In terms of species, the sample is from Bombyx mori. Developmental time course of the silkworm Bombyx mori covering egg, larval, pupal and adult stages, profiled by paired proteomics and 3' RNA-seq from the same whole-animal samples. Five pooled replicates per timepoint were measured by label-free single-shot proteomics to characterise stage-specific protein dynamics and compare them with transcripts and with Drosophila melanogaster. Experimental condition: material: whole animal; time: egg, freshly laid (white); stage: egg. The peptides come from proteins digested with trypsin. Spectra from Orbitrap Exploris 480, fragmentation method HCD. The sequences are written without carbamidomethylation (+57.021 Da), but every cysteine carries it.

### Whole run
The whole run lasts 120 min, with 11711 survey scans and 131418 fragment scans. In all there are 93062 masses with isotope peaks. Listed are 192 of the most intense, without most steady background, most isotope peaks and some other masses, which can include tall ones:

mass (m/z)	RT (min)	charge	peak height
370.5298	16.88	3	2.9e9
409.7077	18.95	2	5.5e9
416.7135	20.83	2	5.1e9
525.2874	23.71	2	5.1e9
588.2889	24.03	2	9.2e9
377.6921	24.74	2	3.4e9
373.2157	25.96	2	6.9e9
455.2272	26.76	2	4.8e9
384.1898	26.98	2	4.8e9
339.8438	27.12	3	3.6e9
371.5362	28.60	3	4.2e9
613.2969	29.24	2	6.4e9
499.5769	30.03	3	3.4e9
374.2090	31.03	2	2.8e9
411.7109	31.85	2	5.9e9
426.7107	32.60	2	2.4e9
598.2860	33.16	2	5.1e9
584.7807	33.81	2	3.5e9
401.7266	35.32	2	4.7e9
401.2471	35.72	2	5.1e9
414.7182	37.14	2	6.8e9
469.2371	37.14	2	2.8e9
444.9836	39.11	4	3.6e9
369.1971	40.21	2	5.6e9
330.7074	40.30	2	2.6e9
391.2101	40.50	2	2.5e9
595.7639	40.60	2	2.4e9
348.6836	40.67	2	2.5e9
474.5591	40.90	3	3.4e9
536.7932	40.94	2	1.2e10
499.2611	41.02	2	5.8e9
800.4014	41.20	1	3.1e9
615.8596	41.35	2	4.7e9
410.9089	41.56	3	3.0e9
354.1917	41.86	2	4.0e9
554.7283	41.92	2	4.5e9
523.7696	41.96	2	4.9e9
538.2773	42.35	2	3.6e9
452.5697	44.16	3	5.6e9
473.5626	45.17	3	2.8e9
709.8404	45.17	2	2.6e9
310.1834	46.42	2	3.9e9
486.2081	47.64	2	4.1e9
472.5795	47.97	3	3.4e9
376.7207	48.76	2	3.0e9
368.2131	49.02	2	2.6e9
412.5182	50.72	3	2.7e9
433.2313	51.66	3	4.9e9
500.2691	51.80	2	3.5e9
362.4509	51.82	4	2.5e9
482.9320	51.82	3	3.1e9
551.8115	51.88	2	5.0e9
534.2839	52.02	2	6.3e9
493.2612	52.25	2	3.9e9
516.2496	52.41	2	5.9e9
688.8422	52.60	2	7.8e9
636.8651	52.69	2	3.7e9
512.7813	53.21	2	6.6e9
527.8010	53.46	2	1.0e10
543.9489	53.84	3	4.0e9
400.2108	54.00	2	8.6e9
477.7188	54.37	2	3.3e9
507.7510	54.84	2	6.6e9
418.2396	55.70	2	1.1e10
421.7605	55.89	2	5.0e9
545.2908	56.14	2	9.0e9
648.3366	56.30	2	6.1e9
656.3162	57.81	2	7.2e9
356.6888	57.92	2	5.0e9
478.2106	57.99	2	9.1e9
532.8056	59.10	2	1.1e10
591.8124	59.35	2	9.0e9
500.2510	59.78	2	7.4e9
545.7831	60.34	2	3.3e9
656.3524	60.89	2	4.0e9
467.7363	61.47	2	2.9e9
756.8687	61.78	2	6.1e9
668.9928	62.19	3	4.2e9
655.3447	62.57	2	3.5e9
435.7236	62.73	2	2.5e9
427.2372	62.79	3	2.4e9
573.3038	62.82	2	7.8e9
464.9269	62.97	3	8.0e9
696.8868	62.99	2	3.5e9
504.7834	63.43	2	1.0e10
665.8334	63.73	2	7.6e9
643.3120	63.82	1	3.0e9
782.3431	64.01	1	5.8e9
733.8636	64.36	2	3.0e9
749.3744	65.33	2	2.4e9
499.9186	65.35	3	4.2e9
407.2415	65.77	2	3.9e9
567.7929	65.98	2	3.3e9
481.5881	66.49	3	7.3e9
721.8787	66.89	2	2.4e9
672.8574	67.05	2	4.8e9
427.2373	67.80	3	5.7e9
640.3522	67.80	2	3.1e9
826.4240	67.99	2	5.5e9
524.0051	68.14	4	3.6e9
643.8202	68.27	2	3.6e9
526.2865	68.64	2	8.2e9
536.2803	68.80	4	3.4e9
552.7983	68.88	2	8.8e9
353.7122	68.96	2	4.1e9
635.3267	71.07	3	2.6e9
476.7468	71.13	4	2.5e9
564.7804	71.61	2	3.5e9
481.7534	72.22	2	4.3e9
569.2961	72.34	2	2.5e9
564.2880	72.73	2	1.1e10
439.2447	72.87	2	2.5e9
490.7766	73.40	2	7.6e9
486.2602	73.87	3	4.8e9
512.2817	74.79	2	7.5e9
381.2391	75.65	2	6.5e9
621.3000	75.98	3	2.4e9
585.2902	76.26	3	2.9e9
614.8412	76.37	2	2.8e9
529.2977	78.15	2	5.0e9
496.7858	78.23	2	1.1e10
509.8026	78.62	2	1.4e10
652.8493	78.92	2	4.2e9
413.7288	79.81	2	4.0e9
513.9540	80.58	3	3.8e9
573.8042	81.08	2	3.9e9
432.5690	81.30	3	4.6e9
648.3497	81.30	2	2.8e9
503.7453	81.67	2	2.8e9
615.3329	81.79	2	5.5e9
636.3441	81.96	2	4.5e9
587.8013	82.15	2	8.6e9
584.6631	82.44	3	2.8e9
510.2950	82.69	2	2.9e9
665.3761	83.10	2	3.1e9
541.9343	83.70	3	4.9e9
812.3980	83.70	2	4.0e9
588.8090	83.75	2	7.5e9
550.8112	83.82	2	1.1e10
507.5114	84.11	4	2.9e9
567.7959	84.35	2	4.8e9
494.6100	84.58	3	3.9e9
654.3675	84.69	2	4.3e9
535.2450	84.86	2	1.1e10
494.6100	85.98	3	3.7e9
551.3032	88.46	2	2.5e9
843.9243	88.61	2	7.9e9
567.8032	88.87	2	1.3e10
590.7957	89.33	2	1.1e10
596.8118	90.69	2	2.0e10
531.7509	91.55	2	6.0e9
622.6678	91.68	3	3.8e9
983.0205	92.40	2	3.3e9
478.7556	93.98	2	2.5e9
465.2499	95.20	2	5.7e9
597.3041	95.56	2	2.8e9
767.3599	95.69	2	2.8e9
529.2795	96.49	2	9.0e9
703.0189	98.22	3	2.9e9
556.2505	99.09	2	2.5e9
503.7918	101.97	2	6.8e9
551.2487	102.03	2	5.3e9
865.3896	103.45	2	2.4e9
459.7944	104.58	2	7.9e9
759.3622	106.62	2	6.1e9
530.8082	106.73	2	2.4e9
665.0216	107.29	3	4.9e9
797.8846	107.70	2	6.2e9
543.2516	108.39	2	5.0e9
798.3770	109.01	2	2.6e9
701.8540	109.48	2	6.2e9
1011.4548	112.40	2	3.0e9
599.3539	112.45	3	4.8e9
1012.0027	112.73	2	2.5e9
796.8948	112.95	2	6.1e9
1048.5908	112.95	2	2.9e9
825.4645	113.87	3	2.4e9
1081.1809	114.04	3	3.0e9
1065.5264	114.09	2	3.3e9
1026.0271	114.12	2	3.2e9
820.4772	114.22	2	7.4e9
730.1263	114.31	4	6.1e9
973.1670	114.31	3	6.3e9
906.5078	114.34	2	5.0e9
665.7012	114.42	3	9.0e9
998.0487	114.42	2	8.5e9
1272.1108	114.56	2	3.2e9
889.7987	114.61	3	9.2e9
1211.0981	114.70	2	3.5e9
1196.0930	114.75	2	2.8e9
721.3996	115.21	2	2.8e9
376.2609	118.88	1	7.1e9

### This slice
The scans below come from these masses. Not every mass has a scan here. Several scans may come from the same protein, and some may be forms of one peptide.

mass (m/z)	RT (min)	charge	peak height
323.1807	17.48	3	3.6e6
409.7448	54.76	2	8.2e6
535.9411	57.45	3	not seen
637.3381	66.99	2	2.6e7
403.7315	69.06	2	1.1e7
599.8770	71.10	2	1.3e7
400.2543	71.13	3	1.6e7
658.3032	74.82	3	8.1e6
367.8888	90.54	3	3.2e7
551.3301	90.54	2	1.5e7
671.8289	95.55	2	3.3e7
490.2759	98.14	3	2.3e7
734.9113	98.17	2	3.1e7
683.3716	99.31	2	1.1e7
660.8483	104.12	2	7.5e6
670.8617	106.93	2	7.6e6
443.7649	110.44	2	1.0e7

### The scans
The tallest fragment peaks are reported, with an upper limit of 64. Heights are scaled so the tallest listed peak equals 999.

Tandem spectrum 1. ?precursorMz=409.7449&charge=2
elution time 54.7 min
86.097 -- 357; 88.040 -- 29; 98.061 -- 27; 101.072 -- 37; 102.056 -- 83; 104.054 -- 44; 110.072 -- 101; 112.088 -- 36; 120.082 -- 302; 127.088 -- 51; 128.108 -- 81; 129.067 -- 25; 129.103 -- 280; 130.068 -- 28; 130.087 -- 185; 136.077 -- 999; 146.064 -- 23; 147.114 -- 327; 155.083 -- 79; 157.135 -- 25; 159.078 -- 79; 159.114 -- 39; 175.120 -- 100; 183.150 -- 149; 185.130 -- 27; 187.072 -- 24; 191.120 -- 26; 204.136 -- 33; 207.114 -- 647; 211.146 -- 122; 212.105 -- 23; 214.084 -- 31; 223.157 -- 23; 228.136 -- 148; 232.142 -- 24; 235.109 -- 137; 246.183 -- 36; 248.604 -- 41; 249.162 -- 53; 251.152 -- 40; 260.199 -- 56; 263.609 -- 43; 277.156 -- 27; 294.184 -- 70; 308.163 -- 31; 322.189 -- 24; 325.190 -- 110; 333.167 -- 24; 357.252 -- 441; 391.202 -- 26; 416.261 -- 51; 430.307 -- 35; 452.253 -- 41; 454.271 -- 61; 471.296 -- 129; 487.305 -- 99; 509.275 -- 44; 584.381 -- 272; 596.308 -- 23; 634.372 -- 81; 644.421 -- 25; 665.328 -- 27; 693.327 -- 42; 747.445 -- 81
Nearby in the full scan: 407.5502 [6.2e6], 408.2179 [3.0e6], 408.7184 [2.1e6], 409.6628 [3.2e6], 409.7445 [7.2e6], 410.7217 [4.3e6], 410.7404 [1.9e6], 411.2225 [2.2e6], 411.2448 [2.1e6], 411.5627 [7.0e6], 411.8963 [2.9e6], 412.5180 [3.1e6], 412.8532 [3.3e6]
Best hit: AYLNPIK
Reliability: 0.99
Explained peaks: y1 = 147.114, y2 = 260.199, y3 = 357.252, y4 = 471.296, y5 = 584.381, y6 = 747.445, b2 = 235.109, y1-H2O = 129.103, y1-NH3 = 130.087, y4-NH3 = 454.271, a2 = 207.114, PI-CO internal = 183.150, PI internal = 211.146, NP internal = 212.105, LN internal = 228.136, YL-CO internal = 249.162, YL internal = 277.156, LNP internal = 325.190, YLN internal = 391.202, L/I immonium = 86.097, Y immonium = 136.077

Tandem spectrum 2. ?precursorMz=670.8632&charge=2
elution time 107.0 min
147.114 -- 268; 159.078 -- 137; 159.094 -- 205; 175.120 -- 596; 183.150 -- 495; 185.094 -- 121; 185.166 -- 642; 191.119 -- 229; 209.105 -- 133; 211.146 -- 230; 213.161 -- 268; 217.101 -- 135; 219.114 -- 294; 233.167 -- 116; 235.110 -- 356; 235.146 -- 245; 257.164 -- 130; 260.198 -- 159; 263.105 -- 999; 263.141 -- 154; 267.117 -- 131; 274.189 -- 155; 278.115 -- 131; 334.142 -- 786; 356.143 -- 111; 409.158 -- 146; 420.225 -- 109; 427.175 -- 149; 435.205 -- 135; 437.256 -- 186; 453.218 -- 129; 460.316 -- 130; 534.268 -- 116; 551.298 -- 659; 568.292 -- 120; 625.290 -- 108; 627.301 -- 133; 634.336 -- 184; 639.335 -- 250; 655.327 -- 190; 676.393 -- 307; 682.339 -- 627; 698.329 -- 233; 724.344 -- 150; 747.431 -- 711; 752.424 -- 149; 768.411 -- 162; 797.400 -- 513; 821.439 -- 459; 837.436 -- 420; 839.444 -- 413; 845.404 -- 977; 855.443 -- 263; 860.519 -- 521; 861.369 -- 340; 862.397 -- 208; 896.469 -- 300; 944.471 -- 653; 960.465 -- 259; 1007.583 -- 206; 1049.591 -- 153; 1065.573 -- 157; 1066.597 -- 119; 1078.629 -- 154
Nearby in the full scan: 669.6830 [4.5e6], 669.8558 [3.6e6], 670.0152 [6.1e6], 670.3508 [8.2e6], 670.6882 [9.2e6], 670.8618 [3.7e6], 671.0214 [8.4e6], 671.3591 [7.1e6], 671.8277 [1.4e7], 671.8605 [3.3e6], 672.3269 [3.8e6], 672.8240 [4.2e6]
Best hit: FDAFLASESLIK
Reliability: 0.99
Explained peaks: y1 = 147.114, y2 = 260.198, y4 = 460.316, y6 = 676.393, y7 = 747.431, y8 = 860.519, y9 = 1007.583, y10 = 1078.629, b2 = 263.105, b3 = 334.142, a2 = 235.110
Further peaks fit a co-eluting peptide: IVSM[Oxidation]HALSPIVYMNYVR/3 at m/z 670.35, with y1 = 175.120, b2 = 213.161, y2 = 274.189, y3 = 437.256, y4 = 551.298, b6 = 655.327, y5 = 682.339, b7 = 768.411, y6 = 845.404, b8 = 855.443, y7 = 944.471

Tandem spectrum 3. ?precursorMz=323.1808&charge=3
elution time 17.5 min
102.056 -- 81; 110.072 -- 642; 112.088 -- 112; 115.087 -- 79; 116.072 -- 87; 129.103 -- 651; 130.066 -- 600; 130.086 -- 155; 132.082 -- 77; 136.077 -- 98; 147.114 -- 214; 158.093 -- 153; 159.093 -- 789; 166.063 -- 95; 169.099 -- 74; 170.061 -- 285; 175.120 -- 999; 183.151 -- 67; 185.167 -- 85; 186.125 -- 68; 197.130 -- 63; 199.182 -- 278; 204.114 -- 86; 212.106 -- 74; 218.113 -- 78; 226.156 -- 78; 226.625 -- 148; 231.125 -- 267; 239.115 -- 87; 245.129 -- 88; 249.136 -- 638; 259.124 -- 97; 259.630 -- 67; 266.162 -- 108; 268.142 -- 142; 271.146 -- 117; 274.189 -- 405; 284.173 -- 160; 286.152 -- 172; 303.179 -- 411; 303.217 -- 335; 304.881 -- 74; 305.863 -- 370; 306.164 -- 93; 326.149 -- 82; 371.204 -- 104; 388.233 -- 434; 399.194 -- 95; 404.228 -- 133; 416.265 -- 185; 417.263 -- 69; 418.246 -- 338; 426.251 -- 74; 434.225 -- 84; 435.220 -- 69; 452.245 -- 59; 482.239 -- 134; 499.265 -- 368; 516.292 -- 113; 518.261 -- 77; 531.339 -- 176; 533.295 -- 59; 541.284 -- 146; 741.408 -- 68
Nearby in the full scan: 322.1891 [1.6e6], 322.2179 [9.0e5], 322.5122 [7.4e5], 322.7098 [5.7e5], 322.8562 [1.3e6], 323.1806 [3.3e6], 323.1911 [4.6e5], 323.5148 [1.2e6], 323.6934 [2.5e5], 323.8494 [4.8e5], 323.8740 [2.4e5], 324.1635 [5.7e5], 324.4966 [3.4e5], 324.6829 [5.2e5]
Best hit: KHWQNVR
Reliability: 0.99
Explained peaks: y1 = 175.120, y2 = 274.189, y3 = 388.233, y4 = 516.292, b2 = 266.162, b3 = 452.245, b3^2 = 226.625, y1-NH3 = 158.093, y3-NH3 = 371.204, y4-NH3 = 499.265, b2-NH3 = 249.136, b3-NH3 = 435.220, b3-NH3^2 = 218.113, H immonium = 110.072, R-NH3 immonium = 112.088, W immonium = 159.093

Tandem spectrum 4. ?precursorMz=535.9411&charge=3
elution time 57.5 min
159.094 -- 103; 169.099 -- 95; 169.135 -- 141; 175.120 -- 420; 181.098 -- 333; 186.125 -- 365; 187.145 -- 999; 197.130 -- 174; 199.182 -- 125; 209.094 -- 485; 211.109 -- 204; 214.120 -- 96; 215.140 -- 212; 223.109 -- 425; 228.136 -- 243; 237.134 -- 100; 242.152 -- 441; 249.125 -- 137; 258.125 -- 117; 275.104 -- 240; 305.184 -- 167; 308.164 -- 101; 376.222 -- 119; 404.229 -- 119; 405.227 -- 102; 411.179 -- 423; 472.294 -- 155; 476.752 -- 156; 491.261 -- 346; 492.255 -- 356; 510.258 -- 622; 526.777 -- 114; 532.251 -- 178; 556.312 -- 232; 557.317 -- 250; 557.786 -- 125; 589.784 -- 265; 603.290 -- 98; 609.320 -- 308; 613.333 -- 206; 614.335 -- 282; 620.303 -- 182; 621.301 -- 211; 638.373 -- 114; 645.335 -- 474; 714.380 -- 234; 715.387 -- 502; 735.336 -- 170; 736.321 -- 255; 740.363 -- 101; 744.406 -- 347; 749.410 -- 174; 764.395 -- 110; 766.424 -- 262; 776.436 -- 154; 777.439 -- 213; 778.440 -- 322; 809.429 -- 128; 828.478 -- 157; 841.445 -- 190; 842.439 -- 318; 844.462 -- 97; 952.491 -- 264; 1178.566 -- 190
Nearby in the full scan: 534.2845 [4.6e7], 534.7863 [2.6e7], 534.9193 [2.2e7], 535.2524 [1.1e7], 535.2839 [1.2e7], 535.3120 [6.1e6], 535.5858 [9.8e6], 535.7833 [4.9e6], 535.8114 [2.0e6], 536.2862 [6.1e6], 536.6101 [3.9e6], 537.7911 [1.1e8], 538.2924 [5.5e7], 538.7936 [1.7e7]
Best hit: TLNVPCM[Oxidation]DAEALKK
Reliability: 0.60
Other possibilities: another sequence or form [0.40]
Explained peaks: y10 = 1178.566, y10^2 = 589.784, b2 = 215.140, y9-H2O^2 = 532.251, y10-CH4SO^2 = 557.786, b2-H2O = 197.130, a2 = 187.145
Further peaks fit a co-eluting peptide: GALLTGPPGTGK/2 at m/z 534.81, with b3 = 242.152, y3 = 305.184, y6 = 556.312, y7 = 613.333, y8 = 714.380

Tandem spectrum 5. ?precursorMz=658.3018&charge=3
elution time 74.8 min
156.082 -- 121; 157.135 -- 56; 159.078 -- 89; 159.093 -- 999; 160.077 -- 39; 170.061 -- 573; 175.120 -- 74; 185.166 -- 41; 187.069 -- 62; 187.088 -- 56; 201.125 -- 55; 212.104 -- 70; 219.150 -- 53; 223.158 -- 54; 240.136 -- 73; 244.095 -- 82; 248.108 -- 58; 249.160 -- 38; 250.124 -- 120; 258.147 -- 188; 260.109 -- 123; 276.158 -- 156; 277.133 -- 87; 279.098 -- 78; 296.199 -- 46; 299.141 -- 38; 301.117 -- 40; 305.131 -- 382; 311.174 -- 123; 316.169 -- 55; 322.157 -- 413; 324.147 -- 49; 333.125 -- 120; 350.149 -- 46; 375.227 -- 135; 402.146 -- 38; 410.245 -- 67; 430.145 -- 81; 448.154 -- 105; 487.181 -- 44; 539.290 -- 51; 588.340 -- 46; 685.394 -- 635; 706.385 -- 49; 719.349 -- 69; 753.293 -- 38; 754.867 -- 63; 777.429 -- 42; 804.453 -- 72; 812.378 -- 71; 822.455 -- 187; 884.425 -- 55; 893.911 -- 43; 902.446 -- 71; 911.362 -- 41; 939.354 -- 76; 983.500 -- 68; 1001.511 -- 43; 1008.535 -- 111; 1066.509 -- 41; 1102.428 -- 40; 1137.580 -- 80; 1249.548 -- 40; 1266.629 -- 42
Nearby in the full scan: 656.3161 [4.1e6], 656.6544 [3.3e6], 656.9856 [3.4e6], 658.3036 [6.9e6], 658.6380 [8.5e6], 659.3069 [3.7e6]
Best hit: WYDAGNEEWHPNVVEK
Reliability: 0.99
Explained peaks: y2 = 276.158, y3 = 375.227, y5 = 588.340, y6 = 685.394, y7 = 822.455, y8 = 1008.535, y9 = 1137.580, y10 = 1266.629, y12^2 = 719.349, y13^2 = 754.867, y14^2 = 812.378, y15^2 = 893.911, b2 = 350.149, y2-H2O = 258.147, a2 = 322.157, PN internal = 212.104, NE internal = 244.095, YD internal = 279.098, GNE internal = 301.117, PNV internal = 311.174, WH internal = 324.147, PNVV internal = 410.245, PNVVE internal = 539.290, W immonium = 159.093

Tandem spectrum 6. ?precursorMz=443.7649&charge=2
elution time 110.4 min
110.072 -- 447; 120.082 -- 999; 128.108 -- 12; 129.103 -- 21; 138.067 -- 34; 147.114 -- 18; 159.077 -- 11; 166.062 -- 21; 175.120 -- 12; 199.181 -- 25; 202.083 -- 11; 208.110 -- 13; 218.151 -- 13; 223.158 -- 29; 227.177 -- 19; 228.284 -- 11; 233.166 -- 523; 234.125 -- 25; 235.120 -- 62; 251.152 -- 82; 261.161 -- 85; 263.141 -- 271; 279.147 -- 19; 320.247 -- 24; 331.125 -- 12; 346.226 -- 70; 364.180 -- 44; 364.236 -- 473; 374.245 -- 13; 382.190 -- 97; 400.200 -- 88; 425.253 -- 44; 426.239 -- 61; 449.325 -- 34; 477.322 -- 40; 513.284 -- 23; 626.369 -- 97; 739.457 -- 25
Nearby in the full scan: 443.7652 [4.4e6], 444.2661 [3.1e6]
Best hit: FILLHPF
Reliability: 0.98
Explained peaks: y2 = 263.141, y3 = 400.200, y4 = 513.284, y5 = 626.369, y6 = 739.457, b2 = 261.161, b3 = 374.245, y3-H2O = 382.190, a2 = 233.166, IL-CO internal = 199.181, LH-CO internal = 223.158, IL internal = 227.177, HP internal = 235.120, LH internal = 251.152, LLH internal = 364.236, ILLH internal = 477.322, H immonium = 110.072, F immonium = 120.082

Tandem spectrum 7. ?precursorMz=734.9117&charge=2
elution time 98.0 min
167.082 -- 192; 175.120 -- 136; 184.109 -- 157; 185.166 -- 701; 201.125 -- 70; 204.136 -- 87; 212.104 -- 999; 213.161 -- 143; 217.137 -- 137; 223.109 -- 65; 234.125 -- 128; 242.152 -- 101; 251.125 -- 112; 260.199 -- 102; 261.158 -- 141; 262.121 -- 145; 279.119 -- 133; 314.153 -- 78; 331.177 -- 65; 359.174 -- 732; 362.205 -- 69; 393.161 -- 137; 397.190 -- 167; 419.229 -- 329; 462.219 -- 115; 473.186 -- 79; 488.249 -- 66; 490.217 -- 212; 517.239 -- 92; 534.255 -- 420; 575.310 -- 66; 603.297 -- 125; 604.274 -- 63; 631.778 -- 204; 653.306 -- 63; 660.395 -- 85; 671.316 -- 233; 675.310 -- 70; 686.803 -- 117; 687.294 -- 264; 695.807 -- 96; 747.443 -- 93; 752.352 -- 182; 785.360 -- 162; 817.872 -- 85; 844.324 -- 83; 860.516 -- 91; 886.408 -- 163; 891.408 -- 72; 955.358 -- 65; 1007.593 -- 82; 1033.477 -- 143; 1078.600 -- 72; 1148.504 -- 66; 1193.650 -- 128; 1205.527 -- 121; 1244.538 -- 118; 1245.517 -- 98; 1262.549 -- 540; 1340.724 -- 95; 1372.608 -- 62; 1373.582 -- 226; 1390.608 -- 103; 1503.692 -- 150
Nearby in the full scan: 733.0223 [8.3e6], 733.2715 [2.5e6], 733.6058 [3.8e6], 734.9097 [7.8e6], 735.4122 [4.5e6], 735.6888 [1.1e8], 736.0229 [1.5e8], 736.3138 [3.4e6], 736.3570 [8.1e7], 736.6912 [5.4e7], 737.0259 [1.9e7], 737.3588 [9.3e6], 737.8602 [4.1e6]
Against scan 2, the neutral mass is about 128.10 Da heavier. Shared peaks include that scan's y2, y8 and y9.
Best hit: KFDAFLASESLIK
Reliability: 0.90
Explained peaks: y2 = 260.199, y8 = 860.516, y9 = 1007.593, y11 = 1193.650, y12 = 1340.724

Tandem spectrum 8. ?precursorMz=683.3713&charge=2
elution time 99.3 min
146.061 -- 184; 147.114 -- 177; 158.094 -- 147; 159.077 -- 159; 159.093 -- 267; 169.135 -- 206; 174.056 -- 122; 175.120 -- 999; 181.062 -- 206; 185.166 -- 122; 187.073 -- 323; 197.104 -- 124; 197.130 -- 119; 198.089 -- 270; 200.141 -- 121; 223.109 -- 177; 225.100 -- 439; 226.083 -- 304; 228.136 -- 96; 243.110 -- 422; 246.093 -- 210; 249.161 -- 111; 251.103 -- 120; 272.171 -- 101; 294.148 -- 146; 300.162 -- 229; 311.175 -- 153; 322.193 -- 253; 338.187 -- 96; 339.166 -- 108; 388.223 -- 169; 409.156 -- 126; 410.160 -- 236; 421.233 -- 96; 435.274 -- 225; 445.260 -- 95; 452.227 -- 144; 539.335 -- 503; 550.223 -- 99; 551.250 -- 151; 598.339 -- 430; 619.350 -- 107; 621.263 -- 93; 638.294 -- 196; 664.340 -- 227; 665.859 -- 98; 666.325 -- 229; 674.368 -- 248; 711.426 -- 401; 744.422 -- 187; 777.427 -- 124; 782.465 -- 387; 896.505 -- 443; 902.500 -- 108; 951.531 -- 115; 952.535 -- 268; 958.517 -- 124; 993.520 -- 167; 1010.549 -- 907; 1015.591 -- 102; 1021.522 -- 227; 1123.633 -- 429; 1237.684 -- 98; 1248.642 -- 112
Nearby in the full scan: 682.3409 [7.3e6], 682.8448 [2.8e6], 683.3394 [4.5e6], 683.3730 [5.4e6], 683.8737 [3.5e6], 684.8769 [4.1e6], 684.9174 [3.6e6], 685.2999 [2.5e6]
Best hit: QNINNALYIFR
Reliability: 0.99
Explained peaks: y1 = 175.120, y2 = 322.193, y3 = 435.274, y4 = 598.339, y5 = 711.426, y6 = 782.465, y7 = 896.505, y8 = 1010.549, y9 = 1123.633, y10 = 1237.684, b2 = 243.110, y1-NH3 = 158.094, y8-NH3 = 993.520, b2-H2O = 225.100, b2-NH3 = 226.083, b3-H2O = 338.187, b3-NH3 = 339.166, b4-H2O = 452.227, b6-NH3 = 638.294, precursor-H2O^2 = 674.368, NI-CO internal = 200.141, NI internal = 228.136

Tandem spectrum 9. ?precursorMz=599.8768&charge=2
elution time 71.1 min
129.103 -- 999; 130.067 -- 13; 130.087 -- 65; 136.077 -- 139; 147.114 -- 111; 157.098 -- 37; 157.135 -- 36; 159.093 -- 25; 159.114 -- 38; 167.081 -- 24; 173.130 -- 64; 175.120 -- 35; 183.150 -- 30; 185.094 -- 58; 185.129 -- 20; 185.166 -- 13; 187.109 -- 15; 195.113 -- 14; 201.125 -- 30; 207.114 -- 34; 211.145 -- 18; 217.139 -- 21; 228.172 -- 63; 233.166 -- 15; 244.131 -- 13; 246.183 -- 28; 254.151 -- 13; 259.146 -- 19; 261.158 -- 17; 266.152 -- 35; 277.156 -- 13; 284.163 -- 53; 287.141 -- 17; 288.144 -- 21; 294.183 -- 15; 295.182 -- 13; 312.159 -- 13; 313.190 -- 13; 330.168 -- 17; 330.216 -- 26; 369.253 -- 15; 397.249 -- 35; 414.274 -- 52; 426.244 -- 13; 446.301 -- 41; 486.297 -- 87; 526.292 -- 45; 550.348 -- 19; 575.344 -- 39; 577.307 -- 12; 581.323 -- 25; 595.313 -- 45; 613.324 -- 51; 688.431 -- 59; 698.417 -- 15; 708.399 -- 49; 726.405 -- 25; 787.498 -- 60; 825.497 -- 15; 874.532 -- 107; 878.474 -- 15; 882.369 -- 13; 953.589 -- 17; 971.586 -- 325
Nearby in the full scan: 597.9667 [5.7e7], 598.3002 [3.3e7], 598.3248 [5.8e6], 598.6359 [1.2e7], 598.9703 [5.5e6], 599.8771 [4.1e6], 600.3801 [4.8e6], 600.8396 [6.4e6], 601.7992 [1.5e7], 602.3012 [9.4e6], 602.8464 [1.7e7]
Best hit: VKPSVIESIVK
Reliability: 0.99
Explained peaks: y1 = 147.114, y2 = 246.183, y4 = 446.301, y5 = 575.344, y6 = 688.431, y7 = 787.498, y8 = 874.532, y9 = 971.586, y9^2 = 486.297, y10^2 = 550.348, b2 = 228.172, y1-H2O = 129.103, y1-NH3 = 130.087, b2-NH3 = 211.145, PSV-H2O internal = 266.152, PSV internal = 284.163, IES-H2O internal = 312.159, KPS internal = 313.190, IES internal = 330.168, PSVI internal = 397.249, PSVIE internal = 526.292, PSVIES internal = 613.324

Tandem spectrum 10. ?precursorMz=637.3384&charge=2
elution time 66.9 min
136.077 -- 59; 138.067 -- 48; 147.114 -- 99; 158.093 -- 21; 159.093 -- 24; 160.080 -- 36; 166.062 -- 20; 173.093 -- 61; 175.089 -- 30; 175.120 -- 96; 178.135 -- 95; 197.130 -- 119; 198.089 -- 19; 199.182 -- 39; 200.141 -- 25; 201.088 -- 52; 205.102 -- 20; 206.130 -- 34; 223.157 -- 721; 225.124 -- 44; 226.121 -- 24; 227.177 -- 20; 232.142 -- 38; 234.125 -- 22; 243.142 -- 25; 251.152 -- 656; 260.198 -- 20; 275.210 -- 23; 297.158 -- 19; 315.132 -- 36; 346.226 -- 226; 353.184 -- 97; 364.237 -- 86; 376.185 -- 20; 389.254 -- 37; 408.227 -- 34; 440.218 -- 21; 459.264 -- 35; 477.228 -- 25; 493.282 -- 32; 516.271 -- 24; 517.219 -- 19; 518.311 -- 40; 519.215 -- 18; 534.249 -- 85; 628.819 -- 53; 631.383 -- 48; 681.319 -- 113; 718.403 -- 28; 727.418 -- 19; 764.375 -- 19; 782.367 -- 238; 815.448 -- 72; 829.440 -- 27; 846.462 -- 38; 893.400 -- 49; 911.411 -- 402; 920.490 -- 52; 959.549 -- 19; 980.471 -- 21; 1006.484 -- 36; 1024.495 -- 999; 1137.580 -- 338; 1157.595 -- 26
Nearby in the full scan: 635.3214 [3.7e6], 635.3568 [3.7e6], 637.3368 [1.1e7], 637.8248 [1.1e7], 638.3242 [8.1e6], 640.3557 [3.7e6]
Best hit: AENLQDTELLK
Reliability: 0.90
Explained peaks: y1 = 147.114, y2 = 260.198, y6 = 718.403, y7 = 846.462, y8 = 959.549, b2 = 201.088, b3 = 315.132, y7-NH3 = 829.440, a2 = 173.093

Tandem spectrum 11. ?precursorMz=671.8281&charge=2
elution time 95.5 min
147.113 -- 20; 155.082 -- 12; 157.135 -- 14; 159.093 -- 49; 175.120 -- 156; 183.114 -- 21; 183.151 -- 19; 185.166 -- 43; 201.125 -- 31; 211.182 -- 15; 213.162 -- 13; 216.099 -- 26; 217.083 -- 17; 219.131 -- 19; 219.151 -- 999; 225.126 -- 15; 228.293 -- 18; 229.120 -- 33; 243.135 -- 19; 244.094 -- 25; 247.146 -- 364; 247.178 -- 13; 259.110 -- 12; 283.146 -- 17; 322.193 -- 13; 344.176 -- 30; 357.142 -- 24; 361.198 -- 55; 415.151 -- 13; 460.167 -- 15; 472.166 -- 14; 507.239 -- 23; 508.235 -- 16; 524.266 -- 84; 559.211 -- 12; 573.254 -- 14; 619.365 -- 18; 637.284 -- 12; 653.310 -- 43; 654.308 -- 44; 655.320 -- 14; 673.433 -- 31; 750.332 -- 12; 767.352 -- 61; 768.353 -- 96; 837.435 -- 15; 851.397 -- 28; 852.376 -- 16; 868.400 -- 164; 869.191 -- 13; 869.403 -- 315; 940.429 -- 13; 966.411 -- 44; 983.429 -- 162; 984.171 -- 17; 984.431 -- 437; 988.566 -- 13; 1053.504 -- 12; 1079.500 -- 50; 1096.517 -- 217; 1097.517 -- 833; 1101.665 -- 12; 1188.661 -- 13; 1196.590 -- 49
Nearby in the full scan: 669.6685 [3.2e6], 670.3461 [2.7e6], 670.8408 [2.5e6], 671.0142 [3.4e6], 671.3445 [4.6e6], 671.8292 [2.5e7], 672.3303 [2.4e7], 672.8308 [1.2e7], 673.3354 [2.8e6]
Best hit: FVLDTNEYWR
Reliability: 0.99
Explained peaks: y1 = 175.120, y2 = 361.198, y3 = 524.266, y4 = 653.310, y5 = 767.352, y6 = 868.400, y7 = 983.429, y8 = 1096.517, b2 = 247.146, y2-NH3 = 344.176, y3-NH3 = 507.239, y5-NH3 = 750.332, a2 = 219.151, VL-CO internal = 185.166, LD-CO internal = 201.125, VL internal = 213.162, TN internal = 216.099, DT internal = 217.083, LD internal = 229.120, NE internal = 244.094, DTNE internal = 460.167, W immonium = 159.093

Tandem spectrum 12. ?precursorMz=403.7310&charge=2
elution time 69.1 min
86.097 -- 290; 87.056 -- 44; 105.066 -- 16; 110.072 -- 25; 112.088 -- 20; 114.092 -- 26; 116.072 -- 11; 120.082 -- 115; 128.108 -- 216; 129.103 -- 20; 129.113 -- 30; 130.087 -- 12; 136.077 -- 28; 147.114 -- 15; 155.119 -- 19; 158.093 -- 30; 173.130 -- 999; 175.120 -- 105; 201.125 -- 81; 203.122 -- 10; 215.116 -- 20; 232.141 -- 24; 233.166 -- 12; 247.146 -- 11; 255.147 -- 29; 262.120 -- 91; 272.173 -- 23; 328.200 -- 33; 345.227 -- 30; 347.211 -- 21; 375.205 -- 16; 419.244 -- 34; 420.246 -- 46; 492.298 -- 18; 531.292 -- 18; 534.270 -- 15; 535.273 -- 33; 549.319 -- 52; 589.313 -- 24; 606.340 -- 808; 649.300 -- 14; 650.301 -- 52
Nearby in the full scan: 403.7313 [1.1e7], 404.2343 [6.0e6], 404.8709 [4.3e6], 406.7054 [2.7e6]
Best hit: SIGGFLGR
Reliability: 0.99
Explained peaks: y1 = 175.120, y2 = 232.141, y3 = 345.227, y4 = 492.298, y5 = 549.319, y6 = 606.340, b2 = 201.125, y1-NH3 = 158.093, y2-NH3 = 215.116, y3-NH3 = 328.200, y6-NH3 = 589.313, a2 = 173.130, GGF internal = 262.120, IGGF internal = 375.205, L/I immonium = 86.097, R-NH3 immonium = 112.088, F immonium = 120.082, R immonium = 129.113

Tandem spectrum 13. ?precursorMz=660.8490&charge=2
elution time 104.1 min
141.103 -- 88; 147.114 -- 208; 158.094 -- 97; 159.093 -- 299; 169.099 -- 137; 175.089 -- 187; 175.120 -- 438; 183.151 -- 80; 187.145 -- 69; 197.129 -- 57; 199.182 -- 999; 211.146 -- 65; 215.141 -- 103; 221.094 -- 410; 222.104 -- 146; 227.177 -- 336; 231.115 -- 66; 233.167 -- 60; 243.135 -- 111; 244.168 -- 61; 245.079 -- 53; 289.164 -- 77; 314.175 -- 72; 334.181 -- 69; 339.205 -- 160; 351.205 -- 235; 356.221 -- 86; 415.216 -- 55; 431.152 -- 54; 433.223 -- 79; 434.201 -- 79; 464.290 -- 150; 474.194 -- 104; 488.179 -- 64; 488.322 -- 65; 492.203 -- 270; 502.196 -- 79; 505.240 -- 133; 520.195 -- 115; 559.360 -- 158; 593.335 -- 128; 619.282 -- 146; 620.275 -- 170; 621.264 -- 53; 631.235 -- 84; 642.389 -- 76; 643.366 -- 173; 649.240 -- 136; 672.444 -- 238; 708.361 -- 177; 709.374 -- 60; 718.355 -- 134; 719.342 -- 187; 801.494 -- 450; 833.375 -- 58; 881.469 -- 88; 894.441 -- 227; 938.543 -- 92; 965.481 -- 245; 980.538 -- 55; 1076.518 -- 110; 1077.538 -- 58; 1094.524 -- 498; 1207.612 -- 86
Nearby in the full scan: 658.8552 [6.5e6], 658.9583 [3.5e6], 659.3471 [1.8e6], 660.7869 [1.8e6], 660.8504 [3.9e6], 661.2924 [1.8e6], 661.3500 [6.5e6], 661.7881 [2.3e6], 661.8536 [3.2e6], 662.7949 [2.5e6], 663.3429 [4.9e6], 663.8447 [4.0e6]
Best hit: IIEAWDEIGFK
Reliability: 0.99
Explained peaks: y1 = 147.114, y3 = 351.205, y4 = 464.290, y5 = 593.335, y6 = 708.361, y7 = 894.441, y8 = 965.481, y9 = 1094.524, y10 = 1207.612, b2 = 227.177, b3 = 356.221, y3-NH3 = 334.181, y9-H2O = 1076.518, a2 = 199.182, IEA internal = 314.175, EAWD internal = 502.196, W immonium = 159.093

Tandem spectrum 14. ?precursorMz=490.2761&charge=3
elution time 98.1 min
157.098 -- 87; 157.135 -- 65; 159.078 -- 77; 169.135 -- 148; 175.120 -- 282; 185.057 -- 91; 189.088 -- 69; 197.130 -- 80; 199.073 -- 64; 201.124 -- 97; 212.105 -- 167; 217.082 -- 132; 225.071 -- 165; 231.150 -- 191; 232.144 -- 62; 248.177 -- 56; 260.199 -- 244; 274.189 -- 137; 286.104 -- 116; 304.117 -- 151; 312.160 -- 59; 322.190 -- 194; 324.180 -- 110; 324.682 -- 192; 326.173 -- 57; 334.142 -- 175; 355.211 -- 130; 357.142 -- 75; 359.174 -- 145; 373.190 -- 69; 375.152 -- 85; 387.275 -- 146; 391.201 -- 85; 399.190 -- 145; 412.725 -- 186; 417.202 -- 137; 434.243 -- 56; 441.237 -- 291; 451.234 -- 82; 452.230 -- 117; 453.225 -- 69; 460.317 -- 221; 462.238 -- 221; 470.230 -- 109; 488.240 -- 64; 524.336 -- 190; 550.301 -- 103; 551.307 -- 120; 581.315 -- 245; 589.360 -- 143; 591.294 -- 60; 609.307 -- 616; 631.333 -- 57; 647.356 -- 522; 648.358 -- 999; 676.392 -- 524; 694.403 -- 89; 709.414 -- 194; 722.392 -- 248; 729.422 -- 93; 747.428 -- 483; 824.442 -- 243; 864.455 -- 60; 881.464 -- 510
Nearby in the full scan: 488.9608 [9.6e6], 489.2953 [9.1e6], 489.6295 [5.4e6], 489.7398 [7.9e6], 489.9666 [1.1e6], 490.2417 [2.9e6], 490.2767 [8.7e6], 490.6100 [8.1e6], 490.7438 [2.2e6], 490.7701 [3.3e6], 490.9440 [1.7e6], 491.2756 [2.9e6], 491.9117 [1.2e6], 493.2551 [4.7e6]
Relative to scan 2, the neutral mass is about 128.09 Da heavier. Recurring here: scan 2's y2, y4, y6 and y7. Shifted by that mass: that scan's b2 to 391.201 (b3 here), b3 to 462.238 (b4 here).
Best hit: KFDAFLASESLIK
Reliability: 0.99
Explained peaks: y2 = 260.199, y4 = 460.317, y5 = 589.360, y6 = 676.392, y7 = 747.428, b3 = 391.201, b4 = 462.238, b5 = 609.307, b6 = 722.392, y7-H2O = 729.422, b3-H2O = 373.190, b5-H2O = 591.294, a2 = 248.177, a4 = 434.243, a5 = 581.315, SES-H2O internal = 286.104, SES internal = 304.117, FDA internal = 334.142, ASES internal = 375.152, SESL internal = 417.202

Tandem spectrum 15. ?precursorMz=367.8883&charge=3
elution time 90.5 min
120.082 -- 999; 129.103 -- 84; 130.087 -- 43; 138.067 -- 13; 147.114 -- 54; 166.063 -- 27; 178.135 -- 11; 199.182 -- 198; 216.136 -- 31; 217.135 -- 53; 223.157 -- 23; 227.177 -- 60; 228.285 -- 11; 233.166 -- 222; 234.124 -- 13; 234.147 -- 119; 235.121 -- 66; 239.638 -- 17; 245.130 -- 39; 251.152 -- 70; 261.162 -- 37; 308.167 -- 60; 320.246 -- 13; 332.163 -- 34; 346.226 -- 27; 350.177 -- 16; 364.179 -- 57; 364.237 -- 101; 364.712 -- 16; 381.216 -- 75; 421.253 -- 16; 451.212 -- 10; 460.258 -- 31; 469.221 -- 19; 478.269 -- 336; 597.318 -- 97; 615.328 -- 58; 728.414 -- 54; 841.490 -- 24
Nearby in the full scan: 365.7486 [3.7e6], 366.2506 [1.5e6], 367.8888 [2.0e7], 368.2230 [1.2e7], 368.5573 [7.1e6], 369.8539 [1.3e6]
Compared with scan 6, the neutral mass is about 215.13 Da heavier. Shared peaks include scan 6's b2. Shifted by that mass: scan 6's y2 to 478.269 (y4 here), y3 to 615.328 (y5 here), y4 to 728.414 (y6 here).
Best hit: FILLHPFSK
Reliability: 0.99
Explained peaks: y1 = 147.114, y2 = 234.147, y3 = 381.216, y4 = 478.269, y4^2 = 239.638, y5 = 615.328, y5^2 = 308.167, y6 = 728.414, y6^2 = 364.712, y7^2 = 421.253, b2 = 261.162, y1-H2O = 129.103, y1-NH3 = 130.087, y2-H2O = 216.136, y4-H2O = 460.258, y5-H2O = 597.318, a2 = 233.166, IL-CO internal = 199.182, PF-CO internal = 217.135, LH-CO internal = 223.157, IL internal = 227.177, HP internal = 235.121, PF internal = 245.130, LH internal = 251.152, PFS internal = 332.163, LLH internal = 364.237, HPFS internal = 469.221, F immonium = 120.082

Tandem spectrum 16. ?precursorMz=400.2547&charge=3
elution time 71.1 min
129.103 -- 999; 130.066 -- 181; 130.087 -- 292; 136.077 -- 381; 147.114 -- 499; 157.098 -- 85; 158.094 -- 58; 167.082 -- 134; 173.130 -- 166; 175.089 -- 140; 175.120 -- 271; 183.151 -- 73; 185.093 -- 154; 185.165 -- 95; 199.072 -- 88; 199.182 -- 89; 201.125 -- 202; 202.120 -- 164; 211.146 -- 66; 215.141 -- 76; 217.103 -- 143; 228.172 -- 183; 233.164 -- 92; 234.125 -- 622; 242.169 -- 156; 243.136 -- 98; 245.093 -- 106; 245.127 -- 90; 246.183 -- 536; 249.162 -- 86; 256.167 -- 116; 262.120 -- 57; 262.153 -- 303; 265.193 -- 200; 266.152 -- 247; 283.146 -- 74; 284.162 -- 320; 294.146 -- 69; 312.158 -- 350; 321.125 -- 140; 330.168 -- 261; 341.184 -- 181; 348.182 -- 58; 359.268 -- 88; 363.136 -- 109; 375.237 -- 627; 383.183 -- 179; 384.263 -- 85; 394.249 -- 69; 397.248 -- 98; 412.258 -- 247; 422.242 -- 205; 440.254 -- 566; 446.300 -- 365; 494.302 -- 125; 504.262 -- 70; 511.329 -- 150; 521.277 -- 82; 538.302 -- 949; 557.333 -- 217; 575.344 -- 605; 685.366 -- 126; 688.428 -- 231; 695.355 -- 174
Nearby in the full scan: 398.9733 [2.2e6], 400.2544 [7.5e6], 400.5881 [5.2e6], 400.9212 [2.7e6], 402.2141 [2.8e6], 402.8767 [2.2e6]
The same neutral mass as scan 9, in a different charge state and at about the same time. Recurring here: scan 9's b2, y1, y2, y4, y5 and y6.
Best hit: VKPSVIESIVK
Reliability: 0.99
Explained peaks: y1 = 147.114, y2 = 246.183, y3 = 359.268, y4 = 446.300, y5 = 575.344, y6 = 688.428, y7^2 = 394.249, b2 = 228.172, b4 = 412.258, b5 = 511.329, b5^2 = 256.167, y1-H2O = 129.103, y1-NH3 = 130.087, y4-NH3^2 = 215.141, y5-H2O = 557.333, b2-NH3 = 211.146, b5-NH3 = 494.302, a4 = 384.263, PSV-H2O internal = 266.152, PSV internal = 284.162, IES-H2O internal = 312.158, IES internal = 330.168, PSVI internal = 397.248

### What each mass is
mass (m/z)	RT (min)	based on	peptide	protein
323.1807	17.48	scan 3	KHWQNVR	RpL10A
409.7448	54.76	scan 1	AYLNPIK	Glucose-methanol-choline oxidoreductase N-terminal domain-containing protein (A0A8R2R6N7)
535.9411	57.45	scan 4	TLNVPCM[Oxidation]DAEALKK (uncertain)	RpL10A, if the peptide is right
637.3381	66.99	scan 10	AENLQDTELLK	Glucose-methanol-choline oxidoreductase N-terminal domain-containing protein (A0A8R2R6N7)
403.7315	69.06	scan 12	SIGGFLGR	Glucose-methanol-choline oxidoreductase N-terminal domain-containing protein (A0A8R2R6N7)
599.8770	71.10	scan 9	VKPSVIESIVK	Glucose-methanol-choline oxidoreductase N-terminal domain-containing protein (A0A8R2R6N7)
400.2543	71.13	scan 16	VKPSVIESIVK	Glucose-methanol-choline oxidoreductase N-terminal domain-containing protein (A0A8R2R6N7)
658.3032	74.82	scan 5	WYDAGNEEWHPNVVEK	Glucose-methanol-choline oxidoreductase N-terminal domain-containing protein (A0A8R2R6N7)
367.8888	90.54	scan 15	FILLHPFSK	Glucose-methanol-choline oxidoreductase N-terminal domain-containing protein (A0A8R2R6N7)
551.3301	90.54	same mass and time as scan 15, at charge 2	FILLHPFSK	Glucose-methanol-choline oxidoreductase N-terminal domain-containing protein (A0A8R2R6N7)
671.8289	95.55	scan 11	FVLDTNEYWR	Glucose-methanol-choline oxidoreductase N-terminal domain-containing protein (A0A8R2R6N7)
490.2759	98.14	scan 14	KFDAFLASESLIK	RpL10A
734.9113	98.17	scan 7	KFDAFLASESLIK	RpL10A
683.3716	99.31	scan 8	QNINNALYIFR	Glucose-methanol-choline oxidoreductase N-terminal domain-containing protein (A0A8R2R6N7)
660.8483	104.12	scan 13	IIEAWDEIGFK	Glucose-methanol-choline oxidoreductase N-terminal domain-containing protein (A0A8R2R6N7)
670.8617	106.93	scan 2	FDAFLASESLIK	RpL10A
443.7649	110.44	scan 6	FILLHPF	Glucose-methanol-choline oxidoreductase N-terminal domain-containing protein (A0A8R2R6N7)

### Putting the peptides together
- Scans 1, 5, 6, 8, 9, 10, 11, 12, 13, 15 and 16: 10 peptides of Glucose-methanol-choline oxidoreductase N-terminal domain-containing protein (A0A8R2R6N7). These scans cover residues 155-170, 175-185, 215-225, 257-263, 434-464, 512-519 and 528-537 of its 622 residues.
- Scans 2, 3, 7 and 14: 3 peptides of Large ribosomal subunit protein uL1 (RpL10A, Q5UAS9). These scans cover residues 106-118 and 196-202 of its 217 residues. Scan 4 may belong here too.